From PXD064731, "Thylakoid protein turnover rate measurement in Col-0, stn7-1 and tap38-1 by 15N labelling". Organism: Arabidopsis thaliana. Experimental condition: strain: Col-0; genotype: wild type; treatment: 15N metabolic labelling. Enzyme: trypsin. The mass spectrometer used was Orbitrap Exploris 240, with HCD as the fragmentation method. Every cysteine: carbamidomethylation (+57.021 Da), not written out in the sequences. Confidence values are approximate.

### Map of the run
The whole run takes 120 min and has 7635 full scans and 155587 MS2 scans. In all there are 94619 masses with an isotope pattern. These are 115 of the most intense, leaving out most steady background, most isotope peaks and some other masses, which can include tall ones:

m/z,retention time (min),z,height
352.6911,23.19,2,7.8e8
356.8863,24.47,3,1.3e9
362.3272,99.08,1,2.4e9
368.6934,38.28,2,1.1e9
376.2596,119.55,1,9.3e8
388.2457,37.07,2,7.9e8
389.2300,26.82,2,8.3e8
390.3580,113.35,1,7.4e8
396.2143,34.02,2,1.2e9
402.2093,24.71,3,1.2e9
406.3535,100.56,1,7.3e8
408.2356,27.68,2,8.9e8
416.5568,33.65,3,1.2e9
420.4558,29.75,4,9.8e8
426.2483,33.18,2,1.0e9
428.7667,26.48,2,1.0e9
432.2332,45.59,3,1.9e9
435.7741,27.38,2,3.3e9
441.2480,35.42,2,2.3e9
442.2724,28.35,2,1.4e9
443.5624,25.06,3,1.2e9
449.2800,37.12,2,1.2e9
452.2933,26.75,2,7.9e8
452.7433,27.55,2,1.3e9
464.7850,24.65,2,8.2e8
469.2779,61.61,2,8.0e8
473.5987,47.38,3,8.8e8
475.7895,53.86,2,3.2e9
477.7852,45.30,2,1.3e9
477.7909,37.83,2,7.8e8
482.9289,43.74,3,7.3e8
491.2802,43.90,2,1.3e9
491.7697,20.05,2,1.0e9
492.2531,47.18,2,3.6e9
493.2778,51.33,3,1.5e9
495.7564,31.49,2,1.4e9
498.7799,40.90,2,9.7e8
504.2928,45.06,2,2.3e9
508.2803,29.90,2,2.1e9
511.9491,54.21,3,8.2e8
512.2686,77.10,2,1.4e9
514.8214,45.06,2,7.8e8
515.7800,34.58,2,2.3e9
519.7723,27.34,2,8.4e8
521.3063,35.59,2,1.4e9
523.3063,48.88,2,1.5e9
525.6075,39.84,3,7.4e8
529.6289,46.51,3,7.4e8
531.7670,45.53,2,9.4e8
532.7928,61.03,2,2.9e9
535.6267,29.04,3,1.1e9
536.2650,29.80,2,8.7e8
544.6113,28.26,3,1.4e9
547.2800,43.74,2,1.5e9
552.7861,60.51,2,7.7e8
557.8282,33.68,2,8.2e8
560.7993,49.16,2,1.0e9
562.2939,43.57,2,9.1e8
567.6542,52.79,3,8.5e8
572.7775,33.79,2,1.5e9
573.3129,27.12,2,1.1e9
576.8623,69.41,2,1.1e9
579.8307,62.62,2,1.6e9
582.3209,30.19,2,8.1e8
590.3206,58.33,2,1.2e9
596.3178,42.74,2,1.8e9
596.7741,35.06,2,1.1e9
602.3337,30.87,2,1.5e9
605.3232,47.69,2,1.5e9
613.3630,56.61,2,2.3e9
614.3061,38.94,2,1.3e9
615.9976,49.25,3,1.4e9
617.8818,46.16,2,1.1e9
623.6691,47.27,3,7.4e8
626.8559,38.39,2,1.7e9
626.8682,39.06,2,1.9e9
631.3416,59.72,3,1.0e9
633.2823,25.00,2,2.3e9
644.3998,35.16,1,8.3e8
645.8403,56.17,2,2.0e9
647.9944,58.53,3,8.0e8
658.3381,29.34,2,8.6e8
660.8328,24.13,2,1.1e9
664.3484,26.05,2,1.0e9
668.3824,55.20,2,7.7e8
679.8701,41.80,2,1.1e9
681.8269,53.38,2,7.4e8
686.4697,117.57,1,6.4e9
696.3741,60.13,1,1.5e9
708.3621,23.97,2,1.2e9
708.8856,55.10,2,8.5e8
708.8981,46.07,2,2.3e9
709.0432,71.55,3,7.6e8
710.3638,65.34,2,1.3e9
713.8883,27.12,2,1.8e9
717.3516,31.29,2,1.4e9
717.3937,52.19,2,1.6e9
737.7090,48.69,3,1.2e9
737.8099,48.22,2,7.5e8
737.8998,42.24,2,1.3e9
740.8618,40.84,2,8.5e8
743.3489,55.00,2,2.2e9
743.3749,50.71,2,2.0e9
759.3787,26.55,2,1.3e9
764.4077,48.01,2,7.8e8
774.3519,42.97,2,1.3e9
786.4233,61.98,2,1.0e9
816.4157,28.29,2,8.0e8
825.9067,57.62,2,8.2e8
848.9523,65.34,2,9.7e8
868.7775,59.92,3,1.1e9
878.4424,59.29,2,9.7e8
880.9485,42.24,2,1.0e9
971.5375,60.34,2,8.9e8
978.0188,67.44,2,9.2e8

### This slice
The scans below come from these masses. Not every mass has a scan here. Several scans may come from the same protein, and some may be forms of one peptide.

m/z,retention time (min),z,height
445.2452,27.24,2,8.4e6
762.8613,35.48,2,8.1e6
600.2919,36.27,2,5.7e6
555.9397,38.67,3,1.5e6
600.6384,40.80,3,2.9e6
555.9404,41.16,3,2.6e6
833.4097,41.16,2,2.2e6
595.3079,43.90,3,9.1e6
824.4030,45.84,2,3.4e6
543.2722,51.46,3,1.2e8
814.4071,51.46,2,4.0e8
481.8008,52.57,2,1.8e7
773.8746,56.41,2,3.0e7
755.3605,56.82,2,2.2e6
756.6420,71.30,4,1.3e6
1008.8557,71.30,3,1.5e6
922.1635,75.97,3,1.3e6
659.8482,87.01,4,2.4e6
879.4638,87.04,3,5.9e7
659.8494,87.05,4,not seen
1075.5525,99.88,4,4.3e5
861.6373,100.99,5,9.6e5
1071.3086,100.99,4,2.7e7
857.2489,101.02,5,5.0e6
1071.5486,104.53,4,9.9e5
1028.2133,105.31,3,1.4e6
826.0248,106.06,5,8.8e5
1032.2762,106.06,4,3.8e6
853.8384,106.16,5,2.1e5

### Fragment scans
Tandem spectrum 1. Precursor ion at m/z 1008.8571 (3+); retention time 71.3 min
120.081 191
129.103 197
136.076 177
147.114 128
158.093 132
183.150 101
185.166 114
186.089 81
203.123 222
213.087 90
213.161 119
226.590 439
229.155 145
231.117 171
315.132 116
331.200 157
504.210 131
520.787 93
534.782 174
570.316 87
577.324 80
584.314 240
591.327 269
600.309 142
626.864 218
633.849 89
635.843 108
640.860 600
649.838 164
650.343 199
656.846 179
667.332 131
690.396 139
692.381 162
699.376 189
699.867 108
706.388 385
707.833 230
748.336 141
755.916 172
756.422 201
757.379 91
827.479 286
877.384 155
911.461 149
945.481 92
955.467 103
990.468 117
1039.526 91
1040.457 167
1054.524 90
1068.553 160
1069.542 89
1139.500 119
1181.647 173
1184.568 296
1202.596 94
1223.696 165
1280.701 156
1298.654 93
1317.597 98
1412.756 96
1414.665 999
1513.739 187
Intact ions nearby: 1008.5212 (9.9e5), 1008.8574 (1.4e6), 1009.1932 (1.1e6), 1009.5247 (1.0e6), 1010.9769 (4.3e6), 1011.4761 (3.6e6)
Peak annotations: 147.114 (y1), 667.332 (y5), 911.461 (y7), 1039.526 (y8), 1202.596 (y9), 1317.597 (y10), 1414.665 (y11), 707.833 (y11++), 1513.739 (y12), 757.379 (y12++), 955.467 (b8), 1068.553 (b9), 534.782 (b9++), 1181.647 (b10), 591.327 (b10++), 1280.701 (b11), 640.860 (b11++), 706.388 (b12++), 755.916 (b13++), 129.103 (y1-H2O), 1184.568 (y9-H2O), 185.166 (IV-CO internal), 203.123 (VM-CO internal), 213.087 (PD internal), 213.161 (IV internal), 231.117 (VM internal), 504.210 (PDYQ internal), 748.336 (PDYQML internal), 136.076 (imm(Y)), 756.422 (b13++ isotope)
Rank 1: KPVEKEDEIIVMVVPDYQMLEYVEK as its M+1 isotope
Match probability: 99%
From: DUF1995 domain-containing protein (C24_LOCUS23364, A0A5S9Y7W3)

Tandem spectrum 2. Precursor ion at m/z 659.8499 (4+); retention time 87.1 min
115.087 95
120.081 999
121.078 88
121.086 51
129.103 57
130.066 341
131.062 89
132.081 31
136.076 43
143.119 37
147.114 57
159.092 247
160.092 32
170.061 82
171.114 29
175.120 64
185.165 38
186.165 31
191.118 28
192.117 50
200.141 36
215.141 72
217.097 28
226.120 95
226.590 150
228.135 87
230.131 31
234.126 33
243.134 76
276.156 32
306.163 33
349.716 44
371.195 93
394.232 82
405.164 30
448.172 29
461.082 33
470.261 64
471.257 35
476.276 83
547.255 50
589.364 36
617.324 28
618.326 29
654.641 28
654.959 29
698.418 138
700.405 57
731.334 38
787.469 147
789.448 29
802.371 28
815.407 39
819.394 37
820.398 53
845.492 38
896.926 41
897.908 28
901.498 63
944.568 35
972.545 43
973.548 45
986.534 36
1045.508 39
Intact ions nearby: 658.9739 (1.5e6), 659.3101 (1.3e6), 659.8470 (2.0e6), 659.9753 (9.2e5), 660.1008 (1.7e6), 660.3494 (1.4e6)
Peak annotations: 147.114 (y1), 276.156 (y2), 476.276 (y4), 589.364 (y5), 787.469 (y7), 394.232 (y7++), 901.498 (y8), 972.545 (y9), 243.134 (b2), 371.195 (b3), 470.261 (b4), 617.324 (b5), 819.394 (b7), 129.103 (y1-H2O), 130.066 (y2-NH3++), 230.131 (y4-NH3++), 802.371 (b7-NH3), 215.141 (a2), 200.141 (QV-CO internal), 226.120 (PQ internal), 228.135 (QV internal), 120.081 (imm(F)), 121.086 (imm(F) isotope), 973.548 (y9 isotope)
Rank 1: LEQVFSDPQVLNFFANPTITVEK
Match probability: 99%
From: ATP synthase subunit delta, chloroplastic (ATPD, Q9SSS9)

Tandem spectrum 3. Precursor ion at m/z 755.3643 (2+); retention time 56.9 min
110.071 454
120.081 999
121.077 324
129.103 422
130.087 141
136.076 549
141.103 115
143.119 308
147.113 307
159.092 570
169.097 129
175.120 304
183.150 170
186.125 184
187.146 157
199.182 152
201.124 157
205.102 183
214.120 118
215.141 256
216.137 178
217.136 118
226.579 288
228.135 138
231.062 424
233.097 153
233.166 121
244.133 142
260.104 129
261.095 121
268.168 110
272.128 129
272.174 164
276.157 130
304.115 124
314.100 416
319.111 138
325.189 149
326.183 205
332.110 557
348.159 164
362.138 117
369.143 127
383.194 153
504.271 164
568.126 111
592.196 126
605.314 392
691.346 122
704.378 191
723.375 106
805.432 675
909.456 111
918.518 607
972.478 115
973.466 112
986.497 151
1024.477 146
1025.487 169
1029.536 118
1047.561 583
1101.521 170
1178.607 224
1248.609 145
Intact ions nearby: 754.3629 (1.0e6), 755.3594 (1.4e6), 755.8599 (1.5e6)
Peak annotations: 147.113 (y1), 276.157 (y2), 504.271 (y4), 605.314 (y5), 704.378 (y6), 805.432 (y7), 918.518 (y8), 1047.561 (y9), 1178.607 (y10), 231.062 (b2), 332.110 (b3), 592.196 (b5), 129.103 (y1-H2O), 130.087 (y1-NH3), 314.100 (b3-H2O), 304.115 (a3), 362.138 (TME internal)
Rank 1: N(deam)DTMELTVTDIEK
Match probability: 90%
From: ATP synthase subunit delta, chloroplastic (ATPD, Q9SSS9)

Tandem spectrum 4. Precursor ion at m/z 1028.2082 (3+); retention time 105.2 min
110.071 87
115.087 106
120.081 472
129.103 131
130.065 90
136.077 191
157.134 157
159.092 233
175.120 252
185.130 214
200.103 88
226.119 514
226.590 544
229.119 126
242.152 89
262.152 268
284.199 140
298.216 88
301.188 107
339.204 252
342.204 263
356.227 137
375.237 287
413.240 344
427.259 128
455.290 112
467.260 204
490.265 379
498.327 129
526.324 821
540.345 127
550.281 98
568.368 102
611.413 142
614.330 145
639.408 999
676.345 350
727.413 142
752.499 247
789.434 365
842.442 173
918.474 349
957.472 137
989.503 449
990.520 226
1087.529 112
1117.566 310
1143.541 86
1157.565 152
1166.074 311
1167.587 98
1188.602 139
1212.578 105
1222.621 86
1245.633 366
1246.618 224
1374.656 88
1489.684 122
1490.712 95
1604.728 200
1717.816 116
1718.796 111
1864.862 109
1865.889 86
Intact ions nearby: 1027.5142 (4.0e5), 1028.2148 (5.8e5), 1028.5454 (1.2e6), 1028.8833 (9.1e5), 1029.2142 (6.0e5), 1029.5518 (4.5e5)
Peak annotations: 175.120 (y1), 262.152 (y2), 375.237 (y3), 490.265 (y4), 676.345 (y5), 789.434 (y6), 918.474 (y7), 989.503 (y8), 1117.566 (y9), 1188.602 (y10), 1245.633 (y11), 1374.656 (y12), 1489.684 (y13), 1604.728 (y14), 1717.816 (y15), 1864.862 (y16), 1166.074 (y20++), 1222.621 (y21++), 185.130 (b2), 284.199 (b3), 413.240 (b4), 526.324 (b5), 639.408 (b6), 752.499 (b7), 550.281 (y9-H2O++), 1157.565 (y20-NH3++), 157.134 (a2), 611.413 (a6), 200.103 (AQ internal), 226.119 (PQ internal), 229.119 (VE internal), 242.152 (QL internal), 339.204 (IPQ internal), 342.204 (IVE internal), 455.290 (IVEL internal), 467.260 (PQLQ internal), 614.330 (PQLQF internal), 727.413 (PQLQFL internal), 120.081 (imm(F)), 159.092 (imm(W))
Rank 1: AIVELLIPQLQFLDDEGAQAELWDLSR
Match probability: 99%
From: DUF1995 domain-containing protein (C24_LOCUS23364, A0A5S9Y7W3)

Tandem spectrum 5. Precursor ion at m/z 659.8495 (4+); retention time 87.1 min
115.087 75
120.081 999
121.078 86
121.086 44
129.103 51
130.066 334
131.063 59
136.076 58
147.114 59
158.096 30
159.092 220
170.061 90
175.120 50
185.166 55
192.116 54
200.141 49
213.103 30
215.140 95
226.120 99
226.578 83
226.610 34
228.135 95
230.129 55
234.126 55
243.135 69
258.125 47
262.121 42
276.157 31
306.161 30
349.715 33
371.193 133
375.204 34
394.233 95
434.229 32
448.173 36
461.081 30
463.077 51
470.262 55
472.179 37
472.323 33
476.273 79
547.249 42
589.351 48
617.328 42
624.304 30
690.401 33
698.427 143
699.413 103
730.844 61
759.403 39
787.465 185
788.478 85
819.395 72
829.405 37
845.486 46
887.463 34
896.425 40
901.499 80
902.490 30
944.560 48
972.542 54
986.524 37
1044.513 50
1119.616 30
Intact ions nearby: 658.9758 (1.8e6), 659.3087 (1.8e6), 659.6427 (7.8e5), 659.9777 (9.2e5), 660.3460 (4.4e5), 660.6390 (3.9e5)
The same precursor as scan 2 and at about the same time. Shared peaks include that scan's y1, y2, y4, y5, y7, y7++, y8 and y9.
Peak annotations: 147.114 (y1), 276.157 (y2), 476.273 (y4), 589.351 (y5), 690.401 (y6), 787.465 (y7), 394.233 (y7++), 901.499 (y8), 972.542 (y9), 1119.616 (y10), 243.135 (b2), 371.193 (b3), 470.262 (b4), 617.328 (b5), 819.395 (b7), 1044.513 (b9), 129.103 (y1-H2O), 130.066 (y2-NH3++), 230.129 (y4-NH3++), 215.140 (a2), 200.141 (QV-CO internal), 226.120 (PQ internal), 228.135 (QV internal), 234.126 (NF-CO internal), 262.121 (NF internal), 375.204 (QVF internal), 120.081 (imm(F)), 121.086 (imm(F) isotope)
Rank 1: LEQVFSDPQVLNFFANPTITVEK
Match probability: 99%
From: ATP synthase subunit delta, chloroplastic (ATPD, Q9SSS9)

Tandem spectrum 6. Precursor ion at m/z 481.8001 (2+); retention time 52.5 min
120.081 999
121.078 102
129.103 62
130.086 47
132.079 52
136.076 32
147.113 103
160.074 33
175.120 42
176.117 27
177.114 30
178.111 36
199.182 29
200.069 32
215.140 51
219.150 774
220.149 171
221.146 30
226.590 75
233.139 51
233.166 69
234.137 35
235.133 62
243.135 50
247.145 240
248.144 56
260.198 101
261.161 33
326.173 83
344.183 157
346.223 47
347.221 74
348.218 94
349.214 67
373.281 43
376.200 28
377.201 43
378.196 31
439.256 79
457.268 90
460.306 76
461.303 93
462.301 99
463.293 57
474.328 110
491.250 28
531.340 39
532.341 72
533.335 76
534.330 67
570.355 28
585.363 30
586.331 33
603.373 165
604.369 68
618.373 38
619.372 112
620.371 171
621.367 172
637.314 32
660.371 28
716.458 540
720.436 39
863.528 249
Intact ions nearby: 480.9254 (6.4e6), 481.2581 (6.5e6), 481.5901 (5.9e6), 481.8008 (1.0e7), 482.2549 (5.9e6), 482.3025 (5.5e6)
Peak annotations: 147.113 (y1), 260.198 (y2), 373.281 (y3), 474.328 (y4), 603.373 (y5), 716.458 (y6), 863.528 (y7), 247.145 (b2), 129.103 (y1-H2O), 130.086 (y1-NH3), 585.363 (y5-H2O), 219.150 (a2), 215.140 (TL internal), 233.166 (FL-CO internal), 243.135 (LE internal), 261.161 (FL internal), 326.173 (LET-H2O internal), 344.183 (LET internal), 457.268 (LETL internal), 491.250 (FLET internal), 120.081 (imm(F))
Rank 1: VFLETLIK
Match probability: 99%
From: DUF1995 domain-containing protein (C24_LOCUS23364, A0A5S9Y7W3)

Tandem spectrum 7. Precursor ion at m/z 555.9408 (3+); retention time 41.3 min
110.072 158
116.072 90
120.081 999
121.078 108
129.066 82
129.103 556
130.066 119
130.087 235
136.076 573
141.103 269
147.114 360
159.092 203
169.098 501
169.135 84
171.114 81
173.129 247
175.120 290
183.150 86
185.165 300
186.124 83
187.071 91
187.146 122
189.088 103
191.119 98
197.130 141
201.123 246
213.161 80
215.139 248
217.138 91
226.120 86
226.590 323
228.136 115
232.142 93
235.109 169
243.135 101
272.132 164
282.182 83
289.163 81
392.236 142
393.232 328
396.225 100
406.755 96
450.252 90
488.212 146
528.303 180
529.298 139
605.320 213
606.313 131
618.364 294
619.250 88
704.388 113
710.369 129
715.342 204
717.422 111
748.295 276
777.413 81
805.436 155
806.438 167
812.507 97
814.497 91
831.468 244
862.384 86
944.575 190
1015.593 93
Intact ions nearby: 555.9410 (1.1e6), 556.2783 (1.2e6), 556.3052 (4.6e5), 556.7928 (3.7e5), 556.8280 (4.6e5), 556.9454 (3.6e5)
Against scan 3, the neutral mass is about 156.09 Da heavier. The peaks in common include that scan's y1, y5, y6 and y7. Shifted by that mass: that scan's b5 to 748.295 (b6 here).
Peak annotations: 147.114 (y1), 605.320 (y5), 704.388 (y6), 805.436 (y7), 272.132 (b2), 488.212 (b4), 619.250 (b5), 748.295 (b6), 129.103 (y1-H2O), 130.087 (y1-NH3), 130.066 (y2-NH3++)
Rank 1: RN(deam)DTMELTVTDIEK
Match probability: 90%
From: ATP synthase subunit delta, chloroplastic (ATPD, Q9SSS9)

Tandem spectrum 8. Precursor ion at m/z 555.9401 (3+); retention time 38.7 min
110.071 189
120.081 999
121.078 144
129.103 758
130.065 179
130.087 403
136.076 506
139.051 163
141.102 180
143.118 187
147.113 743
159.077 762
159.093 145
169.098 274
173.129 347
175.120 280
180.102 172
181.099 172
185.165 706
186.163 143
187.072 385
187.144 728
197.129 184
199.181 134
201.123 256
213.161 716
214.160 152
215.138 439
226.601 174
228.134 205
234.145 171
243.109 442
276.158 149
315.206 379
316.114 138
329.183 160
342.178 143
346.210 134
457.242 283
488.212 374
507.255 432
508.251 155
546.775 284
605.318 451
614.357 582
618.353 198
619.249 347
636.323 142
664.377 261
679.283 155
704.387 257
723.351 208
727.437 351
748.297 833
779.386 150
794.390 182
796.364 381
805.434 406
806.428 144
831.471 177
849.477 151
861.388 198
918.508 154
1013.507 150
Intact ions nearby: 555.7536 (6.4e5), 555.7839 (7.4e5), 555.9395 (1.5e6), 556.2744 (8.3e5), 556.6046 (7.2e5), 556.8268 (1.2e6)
Same precursor as scan 7, but 3 min earlier. The peaks in common include scan 7's b4, b5, b6, y1, y5, y6 and y7.
Peak annotations: 147.113 (y1), 276.158 (y2), 605.318 (y5), 704.387 (y6), 805.434 (y7), 488.212 (b4), 619.249 (b5), 748.297 (b6), 861.388 (b7), 129.103 (y1-H2O), 130.087 (y1-NH3)
Rank 1: RN(deam)DTMELTVTDIEK
Match probability: 95%
From: ATP synthase subunit delta, chloroplastic (ATPD, Q9SSS9)

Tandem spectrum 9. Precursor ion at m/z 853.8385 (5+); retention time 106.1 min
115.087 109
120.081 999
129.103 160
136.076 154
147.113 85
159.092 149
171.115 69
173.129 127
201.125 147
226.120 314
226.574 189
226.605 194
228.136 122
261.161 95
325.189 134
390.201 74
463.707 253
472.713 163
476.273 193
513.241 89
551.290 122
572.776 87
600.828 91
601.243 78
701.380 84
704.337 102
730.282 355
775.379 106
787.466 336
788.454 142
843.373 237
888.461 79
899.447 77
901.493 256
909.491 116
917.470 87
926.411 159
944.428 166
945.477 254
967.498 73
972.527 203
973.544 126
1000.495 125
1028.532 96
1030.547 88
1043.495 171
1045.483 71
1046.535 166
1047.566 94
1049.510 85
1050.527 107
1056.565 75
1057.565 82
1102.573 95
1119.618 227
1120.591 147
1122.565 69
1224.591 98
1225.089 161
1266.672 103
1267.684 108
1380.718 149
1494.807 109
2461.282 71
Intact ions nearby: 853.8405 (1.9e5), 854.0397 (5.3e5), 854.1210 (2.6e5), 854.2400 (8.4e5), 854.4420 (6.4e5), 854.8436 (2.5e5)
Peak annotations: 147.113 (y1), 476.273 (y4), 787.466 (y7), 901.493 (y8), 972.527 (y9), 1119.618 (y10), 1266.672 (y11), 1380.718 (y12), 909.491 (y16++), 601.243 (b5), 730.282 (b6), 843.373 (b7), 944.428 (b8), 472.713 (b8++), 1043.495 (b9), 572.776 (b10++), 1000.495 (b17++), 1224.591 (b21++), 1049.510 (b27+++), 129.103 (y1-H2O), 1102.573 (y10-NH3), 551.290 (y10-H2O++), 1494.807 (y26-H2O++), 926.411 (b8-H2O), 463.707 (b8-H2O++), 513.241 (b9-H2O++), 173.129 (TV-CO internal), 201.125 (TV internal), 226.120 (PQ internal), 228.136 (QV internal), 325.189 (PQV internal), 120.081 (imm(F)), 1225.089 (b21++ isotope), 1267.684 (y11 isotope)
Rank 1: RN(-nh3)DTMELTVTDIEKLEQVFSDPQVLNFFANPTITVEK
Match probability: 35%
Competing matches: another sequence or form (prob. 65%)
From: ATP synthase subunit delta, chloroplastic (ATPD, Q9SSS9), if the peptide is right

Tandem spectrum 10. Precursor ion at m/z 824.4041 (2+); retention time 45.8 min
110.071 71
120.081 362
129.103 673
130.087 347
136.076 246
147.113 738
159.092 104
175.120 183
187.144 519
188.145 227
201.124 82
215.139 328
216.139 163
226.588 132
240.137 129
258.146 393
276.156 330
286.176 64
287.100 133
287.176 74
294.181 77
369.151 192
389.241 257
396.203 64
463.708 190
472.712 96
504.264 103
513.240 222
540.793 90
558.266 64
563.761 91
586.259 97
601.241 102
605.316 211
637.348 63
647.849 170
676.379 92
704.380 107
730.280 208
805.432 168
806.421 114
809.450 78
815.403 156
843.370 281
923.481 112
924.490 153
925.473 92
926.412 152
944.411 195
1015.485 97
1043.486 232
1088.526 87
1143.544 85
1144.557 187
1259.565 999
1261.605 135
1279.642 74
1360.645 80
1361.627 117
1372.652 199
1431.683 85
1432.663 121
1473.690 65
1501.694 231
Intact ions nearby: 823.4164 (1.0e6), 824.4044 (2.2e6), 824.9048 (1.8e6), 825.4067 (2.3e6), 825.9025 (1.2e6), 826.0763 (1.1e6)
Compared with scan 8, the neutral mass is about 18.00 Da lighter. The peaks in common include that scan's y1, y2, y5, y6 and y7. Shifted by that mass: that scan's b5 to 601.241, b6 to 730.280, b7 to 843.370.
Peak annotations: 147.113 (y1), 276.156 (y2), 389.241 (y3), 504.264 (y4), 605.316 (y5), 704.380 (y6), 805.432 (y7), 1279.642 (y11), 369.151 (b3), 601.241 (b5), 730.280 (b6), 843.370 (b7), 944.411 (b8), 472.712 (b8++), 1043.486 (b9), 1259.565 (b11), 1372.652 (b12), 1501.694 (b13), 129.103 (y1-H2O), 130.087 (y1-NH3), 258.146 (y2-H2O), 1473.690 (y13-H2O), 926.412 (b8-H2O), 463.708 (b8-H2O++), 513.240 (b9-H2O++), 563.761 (b10-H2O++), 1015.485 (a9), 815.403 (p-H2O++), 187.144 (LT-CO internal), 201.124 (TV internal), 215.139 (LT internal)
Rank 1: RN(-nh3)DTMELTVTDIEK
Match probability: 70%
Competing matches: another sequence or form (prob. 30%)
From: ATP synthase subunit delta, chloroplastic (ATPD, Q9SSS9), if the peptide is right

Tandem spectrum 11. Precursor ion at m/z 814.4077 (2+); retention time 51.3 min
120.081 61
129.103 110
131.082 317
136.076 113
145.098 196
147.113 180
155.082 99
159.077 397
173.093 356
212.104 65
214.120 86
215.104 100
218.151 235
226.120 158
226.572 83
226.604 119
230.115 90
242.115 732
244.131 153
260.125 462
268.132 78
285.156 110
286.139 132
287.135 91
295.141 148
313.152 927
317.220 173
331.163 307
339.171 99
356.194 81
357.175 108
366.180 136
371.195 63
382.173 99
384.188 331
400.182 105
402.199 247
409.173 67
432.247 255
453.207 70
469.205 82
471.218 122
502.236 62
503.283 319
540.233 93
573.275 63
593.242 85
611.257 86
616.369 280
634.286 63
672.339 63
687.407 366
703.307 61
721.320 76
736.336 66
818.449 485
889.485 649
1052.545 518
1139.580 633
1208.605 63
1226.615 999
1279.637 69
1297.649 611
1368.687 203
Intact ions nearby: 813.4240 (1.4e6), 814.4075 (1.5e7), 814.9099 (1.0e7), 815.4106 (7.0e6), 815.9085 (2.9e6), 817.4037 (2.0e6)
Peak annotations: 147.113 (y1), 218.151 (y2), 317.220 (y3), 432.247 (y4), 503.283 (y5), 616.369 (y6), 687.407 (y7), 818.449 (y8), 889.485 (y9), 1052.545 (y10), 1139.580 (y11), 1226.615 (y12), 1297.649 (y13), 1368.687 (y14), 159.077 (b2), 260.125 (b3), 331.163 (b4), 402.199 (b5), 129.103 (y1-H2O), 1208.605 (y12-H2O), 1279.637 (y13-H2O), 242.115 (b3-H2O), 313.152 (b4-H2O), 384.188 (b5-H2O), 471.218 (b6-H2O), 721.320 (b8-H2O), 131.082 (a2), 145.098 (AT-CO internal), 155.082 (AT-H2O internal), 173.093 (AT internal), 212.104 (AAS-H2O internal), 215.104 (DV internal), 226.120 (ATA-H2O internal), 230.115 (AAS internal), 244.131 (ATA internal), 286.139 (ADV internal), 357.175 (ADVA internal), 371.195 (ALAD internal), 409.173 (ASSY internal), 136.076 (imm(Y))
Rank 1: SATAASSYAMALADVAK
Match probability: 99%
From: ATP synthase subunit delta, chloroplastic (ATPD, Q9SSS9)

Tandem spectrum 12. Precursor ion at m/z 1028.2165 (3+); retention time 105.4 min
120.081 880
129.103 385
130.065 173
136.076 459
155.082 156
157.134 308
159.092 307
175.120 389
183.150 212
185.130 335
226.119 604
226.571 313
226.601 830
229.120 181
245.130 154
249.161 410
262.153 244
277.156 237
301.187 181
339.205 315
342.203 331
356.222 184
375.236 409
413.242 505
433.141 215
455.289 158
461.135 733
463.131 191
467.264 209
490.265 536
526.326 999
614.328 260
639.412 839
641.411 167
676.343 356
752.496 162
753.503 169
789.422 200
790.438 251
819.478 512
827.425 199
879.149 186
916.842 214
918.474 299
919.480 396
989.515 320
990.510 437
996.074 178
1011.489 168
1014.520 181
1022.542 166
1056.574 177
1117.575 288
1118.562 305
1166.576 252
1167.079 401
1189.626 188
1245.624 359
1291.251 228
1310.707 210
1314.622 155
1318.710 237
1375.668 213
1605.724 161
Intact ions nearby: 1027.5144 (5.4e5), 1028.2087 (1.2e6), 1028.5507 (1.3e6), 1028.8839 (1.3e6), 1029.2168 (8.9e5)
The same precursor as scan 4 and at about the same time. Shared peaks include that scan's y3, y4, y5, y6, y7, y8, y9 and y11.
Peak annotations: 175.120 (y1), 262.153 (y2), 375.236 (y3), 490.265 (y4), 676.343 (y5), 789.422 (y6), 918.474 (y7), 989.515 (y8), 1117.575 (y9), 1245.624 (y11), 185.130 (b2), 413.242 (b4), 526.326 (b5), 639.412 (b6), 752.496 (b7), 157.134 (a2), 1022.542 (p-NH3+++), 339.205 (IPQ internal), 342.203 (IVE internal), 356.222 (ELL internal), 455.289 (IVEL internal), 467.264 (PQLQ internal), 120.081 (imm(F)), 159.092 (imm(W))
Rank 1: AIVELLIPQLQFLDDEGAQAELWDLSR
Match probability: 99%
From: DUF1995 domain-containing protein (C24_LOCUS23364, A0A5S9Y7W3)

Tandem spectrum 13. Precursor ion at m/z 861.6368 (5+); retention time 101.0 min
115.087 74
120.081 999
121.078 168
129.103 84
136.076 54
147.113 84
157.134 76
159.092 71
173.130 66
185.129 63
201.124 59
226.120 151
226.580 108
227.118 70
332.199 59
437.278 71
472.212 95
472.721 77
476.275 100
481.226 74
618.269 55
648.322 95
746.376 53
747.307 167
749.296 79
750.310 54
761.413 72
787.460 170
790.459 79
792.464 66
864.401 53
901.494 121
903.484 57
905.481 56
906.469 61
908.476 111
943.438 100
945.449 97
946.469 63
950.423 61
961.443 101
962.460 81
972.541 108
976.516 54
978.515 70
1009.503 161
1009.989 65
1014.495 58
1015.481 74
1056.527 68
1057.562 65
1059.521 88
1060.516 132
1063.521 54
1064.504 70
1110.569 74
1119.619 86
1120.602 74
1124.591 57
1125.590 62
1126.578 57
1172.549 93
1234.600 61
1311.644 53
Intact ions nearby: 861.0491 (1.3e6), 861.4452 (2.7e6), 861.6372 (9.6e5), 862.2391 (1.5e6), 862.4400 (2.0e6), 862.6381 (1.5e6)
Peak annotations: 147.113 (y1), 476.275 (y4), 787.460 (y7), 901.494 (y8), 972.541 (y9), 1119.619 (y10), 618.269 (b5), 747.307 (b6), 961.443 (b8), 481.226 (b8++), 1060.516 (b9), 129.103 (y1-H2O), 943.438 (b8-H2O), 120.081 (imm(F))
Rank 1: RNDTMELTVTDIEKLEQVFSDPQVLNFFANPTITVEK, carrying a sodium ion in place of a proton (+21.982 Da) at an undetermined site
Match probability: 40%
Competing matches: another sequence or form (prob. 60%)
From: ATP synthase subunit delta, chloroplastic (ATPD, Q9SSS9), if the peptide is right

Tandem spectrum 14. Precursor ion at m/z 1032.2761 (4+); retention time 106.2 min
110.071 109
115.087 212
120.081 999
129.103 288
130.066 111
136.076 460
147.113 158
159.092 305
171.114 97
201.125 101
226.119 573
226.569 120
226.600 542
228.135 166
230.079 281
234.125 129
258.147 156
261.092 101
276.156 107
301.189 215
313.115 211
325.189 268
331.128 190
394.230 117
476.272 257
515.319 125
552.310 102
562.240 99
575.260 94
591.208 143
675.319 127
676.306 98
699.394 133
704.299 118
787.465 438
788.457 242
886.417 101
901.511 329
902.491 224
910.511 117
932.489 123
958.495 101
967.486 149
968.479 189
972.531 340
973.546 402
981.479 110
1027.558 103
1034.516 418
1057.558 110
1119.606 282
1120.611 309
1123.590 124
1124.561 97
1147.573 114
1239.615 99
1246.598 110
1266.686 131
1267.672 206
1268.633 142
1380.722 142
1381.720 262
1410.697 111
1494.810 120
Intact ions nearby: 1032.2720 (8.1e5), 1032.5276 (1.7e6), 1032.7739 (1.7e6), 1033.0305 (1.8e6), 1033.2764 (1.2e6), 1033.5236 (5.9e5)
Relative to scan 2, the neutral mass is about 1489.70 Da heavier. Shared peaks include scan 2's y1, y2, y4, y7, y7++, y8 and y9.
Peak annotations: 147.113 (y1), 276.156 (y2), 476.272 (y4), 787.465 (y7), 394.230 (y7++), 901.511 (y8), 972.531 (y9), 1119.606 (y10), 1266.686 (y11), 1380.722 (y12), 230.079 (b2), 331.128 (b3), 591.208 (b5), 704.299 (b6), 129.103 (y1-H2O), 258.147 (y2-H2O), 130.066 (y2-NH3++), 958.495 (y17-NH3++), 1494.810 (y26-H2O++), 313.115 (b3-H2O), 325.189 (PQV internal), 120.081 (imm(F)), 1120.611 (y10 isotope)
Rank 1: NDTMELTVTDIEKLEQVFSDPQVLNFFANPTITVEK
Match probability: 90%
From: ATP synthase subunit delta, chloroplastic (ATPD, Q9SSS9)

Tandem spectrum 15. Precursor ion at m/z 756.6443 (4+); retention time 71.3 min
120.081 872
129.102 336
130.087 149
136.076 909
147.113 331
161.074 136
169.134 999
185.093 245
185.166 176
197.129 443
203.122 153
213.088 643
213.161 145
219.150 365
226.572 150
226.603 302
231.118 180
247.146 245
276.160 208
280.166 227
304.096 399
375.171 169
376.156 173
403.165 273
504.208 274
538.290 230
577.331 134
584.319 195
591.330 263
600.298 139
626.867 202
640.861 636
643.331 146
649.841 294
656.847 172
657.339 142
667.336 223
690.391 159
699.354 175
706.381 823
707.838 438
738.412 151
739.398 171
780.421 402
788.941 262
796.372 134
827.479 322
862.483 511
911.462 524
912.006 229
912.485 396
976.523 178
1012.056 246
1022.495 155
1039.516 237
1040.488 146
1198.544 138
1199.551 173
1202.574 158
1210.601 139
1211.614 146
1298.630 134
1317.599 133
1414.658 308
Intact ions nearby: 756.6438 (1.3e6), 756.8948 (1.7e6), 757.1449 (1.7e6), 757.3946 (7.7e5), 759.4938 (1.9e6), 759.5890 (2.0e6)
Peak annotations: 147.113 (y1), 276.160 (y2), 538.290 (y4), 667.336 (y5), 780.421 (y6), 911.462 (y7), 1039.516 (y8), 1202.574 (y9), 1317.599 (y10), 1414.658 (y11), 707.838 (y11++), 591.330 (b10++), 640.861 (b11++), 706.381 (b12++), 129.102 (y1-H2O), 130.087 (y1-NH3), 1022.495 (y8-NH3), 504.208 (PDYQ internal), 136.076 (imm(Y))
Rank 1: KPVEKEDEIIVMVVPDYQMLEYVEK
Match probability: 99%
From: DUF1995 domain-containing protein (C24_LOCUS23364, A0A5S9Y7W3)

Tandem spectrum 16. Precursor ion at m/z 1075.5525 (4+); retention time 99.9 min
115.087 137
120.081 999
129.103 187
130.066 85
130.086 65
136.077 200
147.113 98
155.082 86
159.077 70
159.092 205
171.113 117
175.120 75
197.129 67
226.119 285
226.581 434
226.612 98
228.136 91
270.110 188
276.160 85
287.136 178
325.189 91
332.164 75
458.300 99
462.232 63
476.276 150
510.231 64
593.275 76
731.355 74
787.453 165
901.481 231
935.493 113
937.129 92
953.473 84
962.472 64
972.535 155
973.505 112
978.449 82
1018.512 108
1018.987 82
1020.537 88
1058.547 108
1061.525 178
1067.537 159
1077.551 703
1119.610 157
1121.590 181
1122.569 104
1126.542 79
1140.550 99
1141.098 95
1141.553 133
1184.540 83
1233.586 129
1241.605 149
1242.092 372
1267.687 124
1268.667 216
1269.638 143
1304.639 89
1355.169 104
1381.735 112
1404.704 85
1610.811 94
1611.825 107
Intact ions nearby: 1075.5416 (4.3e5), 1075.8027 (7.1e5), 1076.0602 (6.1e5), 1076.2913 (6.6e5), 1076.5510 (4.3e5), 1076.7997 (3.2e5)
Peak annotations: 147.113 (y1), 276.160 (y2), 476.276 (y4), 787.453 (y7), 972.535 (y9), 1119.610 (y10), 1611.825 (y28++), 953.473 (b16++), 1140.550 (b19++), 1241.605 (b21++), 129.103 (y1-H2O), 130.086 (y1-NH3), 130.066 (y2-NH3++), 325.189 (PQV internal), 120.081 (imm(F))
Rank 1: R(cit)NDTM(ox)ELTVTDIEKLEQVFSDPQVLNFFANPTITVEK
Match probability: 40%
Competing matches: RN(deam)DTM(ox)ELTVTDIEKLEQVFSDPQVLNFFANPTITVEK (prob. 25%); RNDTM(ox)ELTVTDIEKLEQVFSDPQVLNFFANPTITVEK as its M+1 isotope (prob. 5%); another sequence or form (prob. 30%)
From: ATP synthase subunit delta, chloroplastic (ATPD, Q9SSS9), if the peptide is right

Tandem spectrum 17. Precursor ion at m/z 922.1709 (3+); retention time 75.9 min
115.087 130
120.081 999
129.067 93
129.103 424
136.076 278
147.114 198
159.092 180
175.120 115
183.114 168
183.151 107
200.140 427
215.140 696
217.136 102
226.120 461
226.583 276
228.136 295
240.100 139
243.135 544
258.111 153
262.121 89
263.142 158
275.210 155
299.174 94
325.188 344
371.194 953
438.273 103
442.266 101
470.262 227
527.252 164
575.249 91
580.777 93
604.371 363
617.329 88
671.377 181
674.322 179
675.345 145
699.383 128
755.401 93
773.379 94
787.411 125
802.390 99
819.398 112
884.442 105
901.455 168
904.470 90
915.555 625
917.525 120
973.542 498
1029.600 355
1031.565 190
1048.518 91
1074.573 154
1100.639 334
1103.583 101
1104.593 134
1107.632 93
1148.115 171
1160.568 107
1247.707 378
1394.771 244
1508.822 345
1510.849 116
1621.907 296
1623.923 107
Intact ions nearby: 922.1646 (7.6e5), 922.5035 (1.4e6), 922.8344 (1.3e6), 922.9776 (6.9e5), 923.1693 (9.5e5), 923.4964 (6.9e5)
Relative to scan 2, this peptide measures about 128.12 Da heavier. The peaks in common include that scan's b2, b3, b4, b5, b7 and y1. Moved by the same mass: that scan's y8 to 1029.600 (y9 here).
Peak annotations: 147.114 (y1), 275.210 (y2), 604.371 (y5), 915.555 (y8), 1029.600 (y9), 1100.639 (y10), 1247.707 (y11), 1394.771 (y12), 1508.822 (y13), 1621.907 (y14), 973.542 (y17++), 1074.573 (y19++), 1148.115 (y20++), 243.135 (b2), 371.194 (b3), 470.262 (b4), 617.329 (b5), 819.398 (b7), 129.103 (y1-H2O), 215.140 (a2), 442.266 (a4), 200.140 (QV-CO internal), 226.120 (PQ internal), 228.136 (QV internal), 240.100 (EQ-H2O internal), 258.111 (EQ internal), 262.121 (NF internal), 325.188 (PQV internal), 438.273 (PQVL internal), 699.383 (PQVLNF internal), 120.081 (imm(F))
Rank 1: LEQVFSDPQVLNFFANPTITVEKK
Match probability: 90%
From: ATP synthase subunit delta, chloroplastic (ATPD, Q9SSS9)

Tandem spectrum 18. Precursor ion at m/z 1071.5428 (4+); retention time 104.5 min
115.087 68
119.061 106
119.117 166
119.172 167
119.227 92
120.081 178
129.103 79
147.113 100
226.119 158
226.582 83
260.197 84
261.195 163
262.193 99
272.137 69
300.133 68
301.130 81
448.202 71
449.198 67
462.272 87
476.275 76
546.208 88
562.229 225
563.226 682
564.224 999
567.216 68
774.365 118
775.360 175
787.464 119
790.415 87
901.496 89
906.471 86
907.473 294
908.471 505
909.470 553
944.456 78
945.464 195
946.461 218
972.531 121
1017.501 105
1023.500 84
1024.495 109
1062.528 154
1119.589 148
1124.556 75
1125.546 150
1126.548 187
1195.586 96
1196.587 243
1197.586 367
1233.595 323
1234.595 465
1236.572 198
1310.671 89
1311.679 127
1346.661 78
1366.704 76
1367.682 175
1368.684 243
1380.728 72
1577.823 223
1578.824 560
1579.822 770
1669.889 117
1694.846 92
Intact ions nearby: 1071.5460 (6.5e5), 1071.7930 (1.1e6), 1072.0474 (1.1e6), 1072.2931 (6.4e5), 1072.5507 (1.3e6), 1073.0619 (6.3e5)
Compared with scan 14, the neutral mass is about 157.07 Da heavier. The peaks in common include that scan's y1, y4, y7, y8, y9, y10 and y12.
Peak annotations: 147.113 (y1), 476.275 (y4), 787.464 (y7), 901.496 (y8), 972.531 (y9), 1119.589 (y10), 1380.728 (y12), 272.137 (b2), 945.464 (b16++), 1233.595 (b21++), 129.103 (y1-H2O), 301.130 (b5-H2O++), 120.081 (imm(F))
Rank 1: R(cit)NDTMELTVTDIEKLEQVFSDPQVLNFFANPTITVEK
Match probability: 65%
Competing matches: RN(deam)DTMELTVTDIEKLEQVFSDPQVLNFFANPTITVEK (prob. 20%); another sequence or form (prob. 15%)
From: ATP synthase subunit delta, chloroplastic (ATPD, Q9SSS9)

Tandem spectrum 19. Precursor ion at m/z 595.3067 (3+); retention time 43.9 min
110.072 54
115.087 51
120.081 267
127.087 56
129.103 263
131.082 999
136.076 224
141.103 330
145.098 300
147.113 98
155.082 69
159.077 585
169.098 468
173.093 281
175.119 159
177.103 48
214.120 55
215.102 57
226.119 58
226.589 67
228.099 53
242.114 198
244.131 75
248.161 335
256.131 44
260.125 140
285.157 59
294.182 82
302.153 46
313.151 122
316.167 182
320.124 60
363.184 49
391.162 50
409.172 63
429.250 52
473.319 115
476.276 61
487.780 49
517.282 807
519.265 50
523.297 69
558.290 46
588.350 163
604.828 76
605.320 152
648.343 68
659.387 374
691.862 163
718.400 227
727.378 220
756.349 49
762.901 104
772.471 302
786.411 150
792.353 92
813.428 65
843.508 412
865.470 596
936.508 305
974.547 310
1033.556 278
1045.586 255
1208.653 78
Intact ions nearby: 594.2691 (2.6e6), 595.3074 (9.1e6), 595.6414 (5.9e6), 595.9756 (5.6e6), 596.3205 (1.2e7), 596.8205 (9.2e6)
Against scan 11, this peptide measures about 156.10 Da heavier. Shared peaks include that scan's b2 and b3. Moved by the same mass: that scan's y3 to 473.319 (y4 here), y4 to 588.350 (y5 here), y5 to 659.387 (y6 here), y6 to 772.471 (y7 here), y7 to 843.508 (y8 here).
Peak annotations: 175.119 (y1), 473.319 (y4), 588.350 (y5), 659.387 (y6), 772.471 (y7), 843.508 (y8), 974.547 (y9), 487.780 (y9++), 1045.586 (y10), 523.297 (y10++), 1208.653 (y11), 604.828 (y11++), 648.343 (y12++), 691.862 (y13++), 727.378 (y14++), 762.901 (y15++), 813.428 (y16++), 159.077 (b2), 260.125 (b3), 242.114 (b3-H2O), 313.151 (b4-H2O), 792.353 (b9-H2O), 131.082 (a2), 145.098 (AT-CO internal), 155.082 (AT-H2O internal), 173.093 (AT internal), 215.102 (DV internal), 226.119 (ATA-H2O internal), 244.131 (ATA internal), 409.172 (ASSY internal), 136.076 (imm(Y))
Rank 1: SATAASSYAMALADVAKR
Match probability: 99%
From: ATP synthase subunit delta, chloroplastic (ATPD, Q9SSS9)

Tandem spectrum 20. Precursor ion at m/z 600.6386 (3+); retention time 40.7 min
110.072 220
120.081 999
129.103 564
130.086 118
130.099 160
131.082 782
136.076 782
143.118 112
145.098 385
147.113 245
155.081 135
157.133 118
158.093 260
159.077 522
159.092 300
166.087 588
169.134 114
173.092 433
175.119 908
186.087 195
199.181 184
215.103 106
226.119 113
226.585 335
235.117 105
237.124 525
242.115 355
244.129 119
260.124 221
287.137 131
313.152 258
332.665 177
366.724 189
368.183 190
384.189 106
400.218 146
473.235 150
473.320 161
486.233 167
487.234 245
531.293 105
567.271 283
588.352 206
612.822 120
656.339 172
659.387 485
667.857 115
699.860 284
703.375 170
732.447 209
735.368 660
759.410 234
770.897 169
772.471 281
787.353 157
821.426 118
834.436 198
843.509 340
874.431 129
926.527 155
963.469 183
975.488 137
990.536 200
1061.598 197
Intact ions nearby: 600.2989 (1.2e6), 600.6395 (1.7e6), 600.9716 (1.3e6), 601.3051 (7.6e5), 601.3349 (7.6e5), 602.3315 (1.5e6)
Against scan 19, the neutral mass is about 16.00 Da heavier. The peaks in common include that scan's b2, b3, y1, y4, y5, y6, y7 and y8. Shifted by that mass, divided by the ion's charge: scan 19's y9 to 990.536, y10 to 1061.598, y10++ to 531.293, y11++ to 612.822, y12++ to 656.339.
Peak annotations: 175.119 (y1), 473.320 (y4), 588.352 (y5), 659.387 (y6), 772.471 (y7), 843.509 (y8), 990.536 (y9), 1061.598 (y10), 531.293 (y10++), 612.822 (y11++), 656.339 (y12++), 699.860 (y13++), 735.368 (y14++), 770.897 (y15++), 821.426 (y16++), 159.077 (b2), 260.124 (b3), 158.093 (y1-NH3), 667.857 (y13-CH4SO++), 703.375 (y14-CH4SO++), 242.115 (b3-H2O), 313.152 (b4-H2O), 384.189 (b5-H2O), 131.082 (a2), 145.098 (AT-CO internal), 155.081 (AT-H2O internal), 173.092 (AT internal), 215.103 (DV internal), 226.119 (ATA-H2O internal), 244.129 (ATA internal), 136.076 (imm(Y))
Rank 1: SATAASSYAM(ox)ALADVAKR
Match probability: 99%
From: ATP synthase subunit delta, chloroplastic (ATPD, Q9SSS9)

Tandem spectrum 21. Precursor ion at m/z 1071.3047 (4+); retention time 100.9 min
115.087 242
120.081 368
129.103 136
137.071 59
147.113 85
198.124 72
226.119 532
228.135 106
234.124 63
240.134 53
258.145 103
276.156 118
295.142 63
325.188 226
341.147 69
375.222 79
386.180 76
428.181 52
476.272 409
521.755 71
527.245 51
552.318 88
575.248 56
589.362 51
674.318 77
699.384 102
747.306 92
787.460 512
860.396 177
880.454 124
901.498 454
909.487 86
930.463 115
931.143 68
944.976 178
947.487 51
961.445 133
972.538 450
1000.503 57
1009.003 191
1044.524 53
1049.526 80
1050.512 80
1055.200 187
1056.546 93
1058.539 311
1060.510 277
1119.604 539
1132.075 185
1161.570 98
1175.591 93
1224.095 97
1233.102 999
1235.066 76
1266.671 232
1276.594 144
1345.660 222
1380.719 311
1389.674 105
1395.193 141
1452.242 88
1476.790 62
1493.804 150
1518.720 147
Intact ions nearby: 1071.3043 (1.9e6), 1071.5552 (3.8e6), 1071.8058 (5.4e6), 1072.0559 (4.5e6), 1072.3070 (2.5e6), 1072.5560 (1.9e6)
Against scan 14, the neutral mass is about 156.11 Da heavier. Recurring here: that scan's y2, y4, y7, y8, y9, y10, y11 and y12. Moved by the same mass: that scan's b5 to 747.306 (b6 here), b6 to 860.396 (b7 here).
Peak annotations: 147.113 (y1), 276.156 (y2), 375.222 (y3), 476.272 (y4), 589.362 (y5), 787.460 (y7), 901.498 (y8), 972.538 (y9), 1119.604 (y10), 1266.671 (y11), 1380.719 (y12), 1493.804 (y13), 909.487 (y16++), 386.180 (b3), 747.306 (b6), 860.396 (b7), 961.445 (b8), 1060.510 (b9), 1161.570 (b10), 1276.594 (b11), 1389.674 (b12), 1518.720 (b13), 880.454 (b15++), 944.976 (b16++), 1009.003 (b17++), 1058.539 (b18++), 1132.075 (b19++), 1175.591 (b20++), 1233.102 (b21++), 1345.660 (b23++), 1395.193 (b24++), 930.463 (b24+++), 1055.200 (b27+++), 129.103 (y1-H2O), 258.145 (y2-H2O), 1476.790 (y13-NH3), 521.755 (b9-H2O++), 1049.526 (b18-H2O++), 1224.095 (b21-H2O++), 198.124 (PQ-CO internal), 226.119 (PQ internal), 228.135 (QV internal), 325.188 (PQV internal), 341.147 (DPQ internal), 428.181 (SDPQ internal), 552.318 (PQVLN internal), 699.384 (PQVLNF internal), 120.081 (imm(F))
Rank 1: RNDTMELTVTDIEKLEQVFSDPQVLNFFANPTITVEK
Match probability: 99%
From: ATP synthase subunit delta, chloroplastic (ATPD, Q9SSS9)

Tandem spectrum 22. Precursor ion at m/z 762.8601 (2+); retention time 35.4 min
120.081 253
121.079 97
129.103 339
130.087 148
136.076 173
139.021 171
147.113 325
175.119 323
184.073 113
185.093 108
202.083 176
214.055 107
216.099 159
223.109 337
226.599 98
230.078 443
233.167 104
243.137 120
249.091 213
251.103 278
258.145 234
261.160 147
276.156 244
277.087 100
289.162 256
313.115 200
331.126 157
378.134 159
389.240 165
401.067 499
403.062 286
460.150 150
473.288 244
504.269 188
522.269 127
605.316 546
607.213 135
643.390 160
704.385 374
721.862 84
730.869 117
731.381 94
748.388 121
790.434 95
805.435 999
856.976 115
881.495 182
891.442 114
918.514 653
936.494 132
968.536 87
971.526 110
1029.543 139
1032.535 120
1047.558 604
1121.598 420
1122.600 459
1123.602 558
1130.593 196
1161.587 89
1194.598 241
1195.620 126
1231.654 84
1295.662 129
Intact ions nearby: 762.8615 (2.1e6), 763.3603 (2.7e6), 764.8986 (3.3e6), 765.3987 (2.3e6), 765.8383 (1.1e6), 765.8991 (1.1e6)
Relative to scan 3, this peptide measures about 14.99 Da heavier. Recurring here: that scan's y1, y2, y4, y5, y6, y7, y8 and y9.
Peak annotations: 147.113 (y1), 276.156 (y2), 389.240 (y3), 504.269 (y4), 605.316 (y5), 704.385 (y6), 805.435 (y7), 918.514 (y8), 1047.558 (y9), 1194.598 (y10), 230.078 (b2), 331.126 (b3), 129.103 (y1-H2O), 130.087 (y1-NH3), 258.145 (y2-H2O), 1029.543 (y9-H2O), 1130.593 (y10-CH4SO), 1231.654 (y11-CH4SO), 313.115 (b3-H2O), 460.150 (b4-H2O), 202.083 (a2), 243.137 (EL internal), 249.091 (TM(ox) internal), 277.087 (M(ox)E internal), 378.134 (TM(ox)E internal)
Rank 1: NDTM(ox)ELTVTDIEK
Match probability: 99%
From: ATP synthase subunit delta, chloroplastic (ATPD, Q9SSS9)
Probably co-isolated: SYLENQM(ox)AVALGGR (2+, m/z 762.88): 175.119 (y1), 251.103 (b2), 289.162 (y3), 473.288 (y5), 643.390 (y7), 1032.535 (y10)

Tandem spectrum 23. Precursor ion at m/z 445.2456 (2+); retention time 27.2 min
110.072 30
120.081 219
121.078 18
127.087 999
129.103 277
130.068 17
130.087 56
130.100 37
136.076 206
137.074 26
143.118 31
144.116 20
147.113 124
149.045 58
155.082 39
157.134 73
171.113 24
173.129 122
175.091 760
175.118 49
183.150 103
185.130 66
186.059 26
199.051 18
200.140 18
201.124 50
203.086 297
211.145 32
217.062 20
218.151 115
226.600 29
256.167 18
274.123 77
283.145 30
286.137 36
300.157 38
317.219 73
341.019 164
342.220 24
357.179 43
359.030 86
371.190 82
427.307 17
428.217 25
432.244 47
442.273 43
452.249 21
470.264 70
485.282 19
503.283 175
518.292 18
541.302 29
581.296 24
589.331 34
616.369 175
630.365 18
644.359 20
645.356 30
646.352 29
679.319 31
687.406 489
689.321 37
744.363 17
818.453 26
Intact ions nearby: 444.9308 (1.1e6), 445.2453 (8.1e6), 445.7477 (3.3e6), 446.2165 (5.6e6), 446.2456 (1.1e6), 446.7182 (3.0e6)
Against scan 11, this peptide measures about 738.32 Da lighter. Shared peaks include that scan's y1, y2, y3, y4, y5, y6, y7 and y8.
Peak annotations: 147.113 (y1), 218.151 (y2), 317.219 (y3), 432.244 (y4), 503.283 (y5), 616.369 (y6), 687.406 (y7), 818.453 (y8), 203.086 (b2), 274.123 (b3), 129.103 (y1-H2O), 130.087 (y1-NH3), 200.140 (y2-H2O), 201.124 (y2-NH3), 175.091 (a2), 143.118 (VA-CO internal), 157.134 (AL-CO internal), 171.113 (VA internal), 185.130 (AL internal), 256.167 (ALA internal), 300.157 (LAD internal), 357.179 (ADVA internal)
Rank 1: AMALADVAK
Match probability: 99%
From: ATP synthase subunit delta, chloroplastic (ATPD, Q9SSS9)

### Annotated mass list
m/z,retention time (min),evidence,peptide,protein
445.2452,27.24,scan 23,AMALADVAK,ATPD
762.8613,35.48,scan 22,NDTM(ox)ELTVTDIEK,ATPD
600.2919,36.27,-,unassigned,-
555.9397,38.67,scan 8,RN(deam)DTMELTVTDIEK,ATPD
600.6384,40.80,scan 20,SATAASSYAM(ox)ALADVAKR,ATPD
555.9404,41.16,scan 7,RN(deam)DTMELTVTDIEK,ATPD
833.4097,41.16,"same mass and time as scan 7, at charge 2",RN(deam)DTMELTVTDIEK,ATPD
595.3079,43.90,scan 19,SATAASSYAMALADVAKR,ATPD
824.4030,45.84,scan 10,RN(-nh3)DTMELTVTDIEK (uncertain),"ATPD, if the peptide is right"
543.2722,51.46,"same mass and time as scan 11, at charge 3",SATAASSYAMALADVAK,ATPD
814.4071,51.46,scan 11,SATAASSYAMALADVAK,ATPD
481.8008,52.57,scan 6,VFLETLIK,DUF1995 domain-containing protein (A0A5S9Y7W3)
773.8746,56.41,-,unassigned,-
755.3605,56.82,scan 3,N(deam)DTMELTVTDIEK,ATPD
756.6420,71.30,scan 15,KPVEKEDEIIVMVVPDYQMLEYVEK,DUF1995 domain-containing protein (A0A5S9Y7W3)
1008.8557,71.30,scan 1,KPVEKEDEIIVMVVPDYQMLEYVEK as its M+1 isotope,DUF1995 domain-containing protein (A0A5S9Y7W3)
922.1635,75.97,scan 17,LEQVFSDPQVLNFFANPTITVEKK,ATPD
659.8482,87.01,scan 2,LEQVFSDPQVLNFFANPTITVEK,ATPD
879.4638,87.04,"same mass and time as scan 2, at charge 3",LEQVFSDPQVLNFFANPTITVEK,ATPD
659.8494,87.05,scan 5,LEQVFSDPQVLNFFANPTITVEK,ATPD
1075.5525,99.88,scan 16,R(cit)NDTM(ox)ELTVTDIEKLEQVFSDPQVLNFFANPTITVEK (only a guess),"ATPD, if the peptide is right"
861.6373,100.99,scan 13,RNDTMELTVTDIEKLEQVFSDPQVLNFFANPTITVEK + a sodium ion in place of a proton (+21.982 Da) (site open) (only a guess),"ATPD, if the peptide is right"
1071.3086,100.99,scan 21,RNDTMELTVTDIEKLEQVFSDPQVLNFFANPTITVEK,ATPD
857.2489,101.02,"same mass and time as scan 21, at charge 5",RNDTMELTVTDIEKLEQVFSDPQVLNFFANPTITVEK,ATPD
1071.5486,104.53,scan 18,R(cit)NDTMELTVTDIEKLEQVFSDPQVLNFFANPTITVEK (site uncertain),ATPD
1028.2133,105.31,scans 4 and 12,AIVELLIPQLQFLDDEGAQAELWDLSR,DUF1995 domain-containing protein (A0A5S9Y7W3)
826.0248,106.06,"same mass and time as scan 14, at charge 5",NDTMELTVTDIEKLEQVFSDPQVLNFFANPTITVEK,ATPD
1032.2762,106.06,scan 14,NDTMELTVTDIEKLEQVFSDPQVLNFFANPTITVEK,ATPD
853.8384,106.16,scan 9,RN(-nh3)DTMELTVTDIEKLEQVFSDPQVLNFFANPTITVEK (only a guess),"ATPD, if the peptide is right"

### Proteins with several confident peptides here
- Scans 1, 4, 6, 12 and 15: 3 peptides of DUF1995 domain-containing protein (C24_LOCUS23364, A0A5S9Y7W3). These scans cover residues 118-152 and 190-214 of its 379 residues.
- Scans 2, 3, 5, 7, 8, 11, 14, 17, 18, 19, 20, 21, 22 and 23: 9 peptides of ATP synthase subunit delta, chloroplastic (ATPD, Q9SSS9). These scans cover residues 48-102 of its 234 residues. Scans 9, 10, 13 and 16 may belong here too.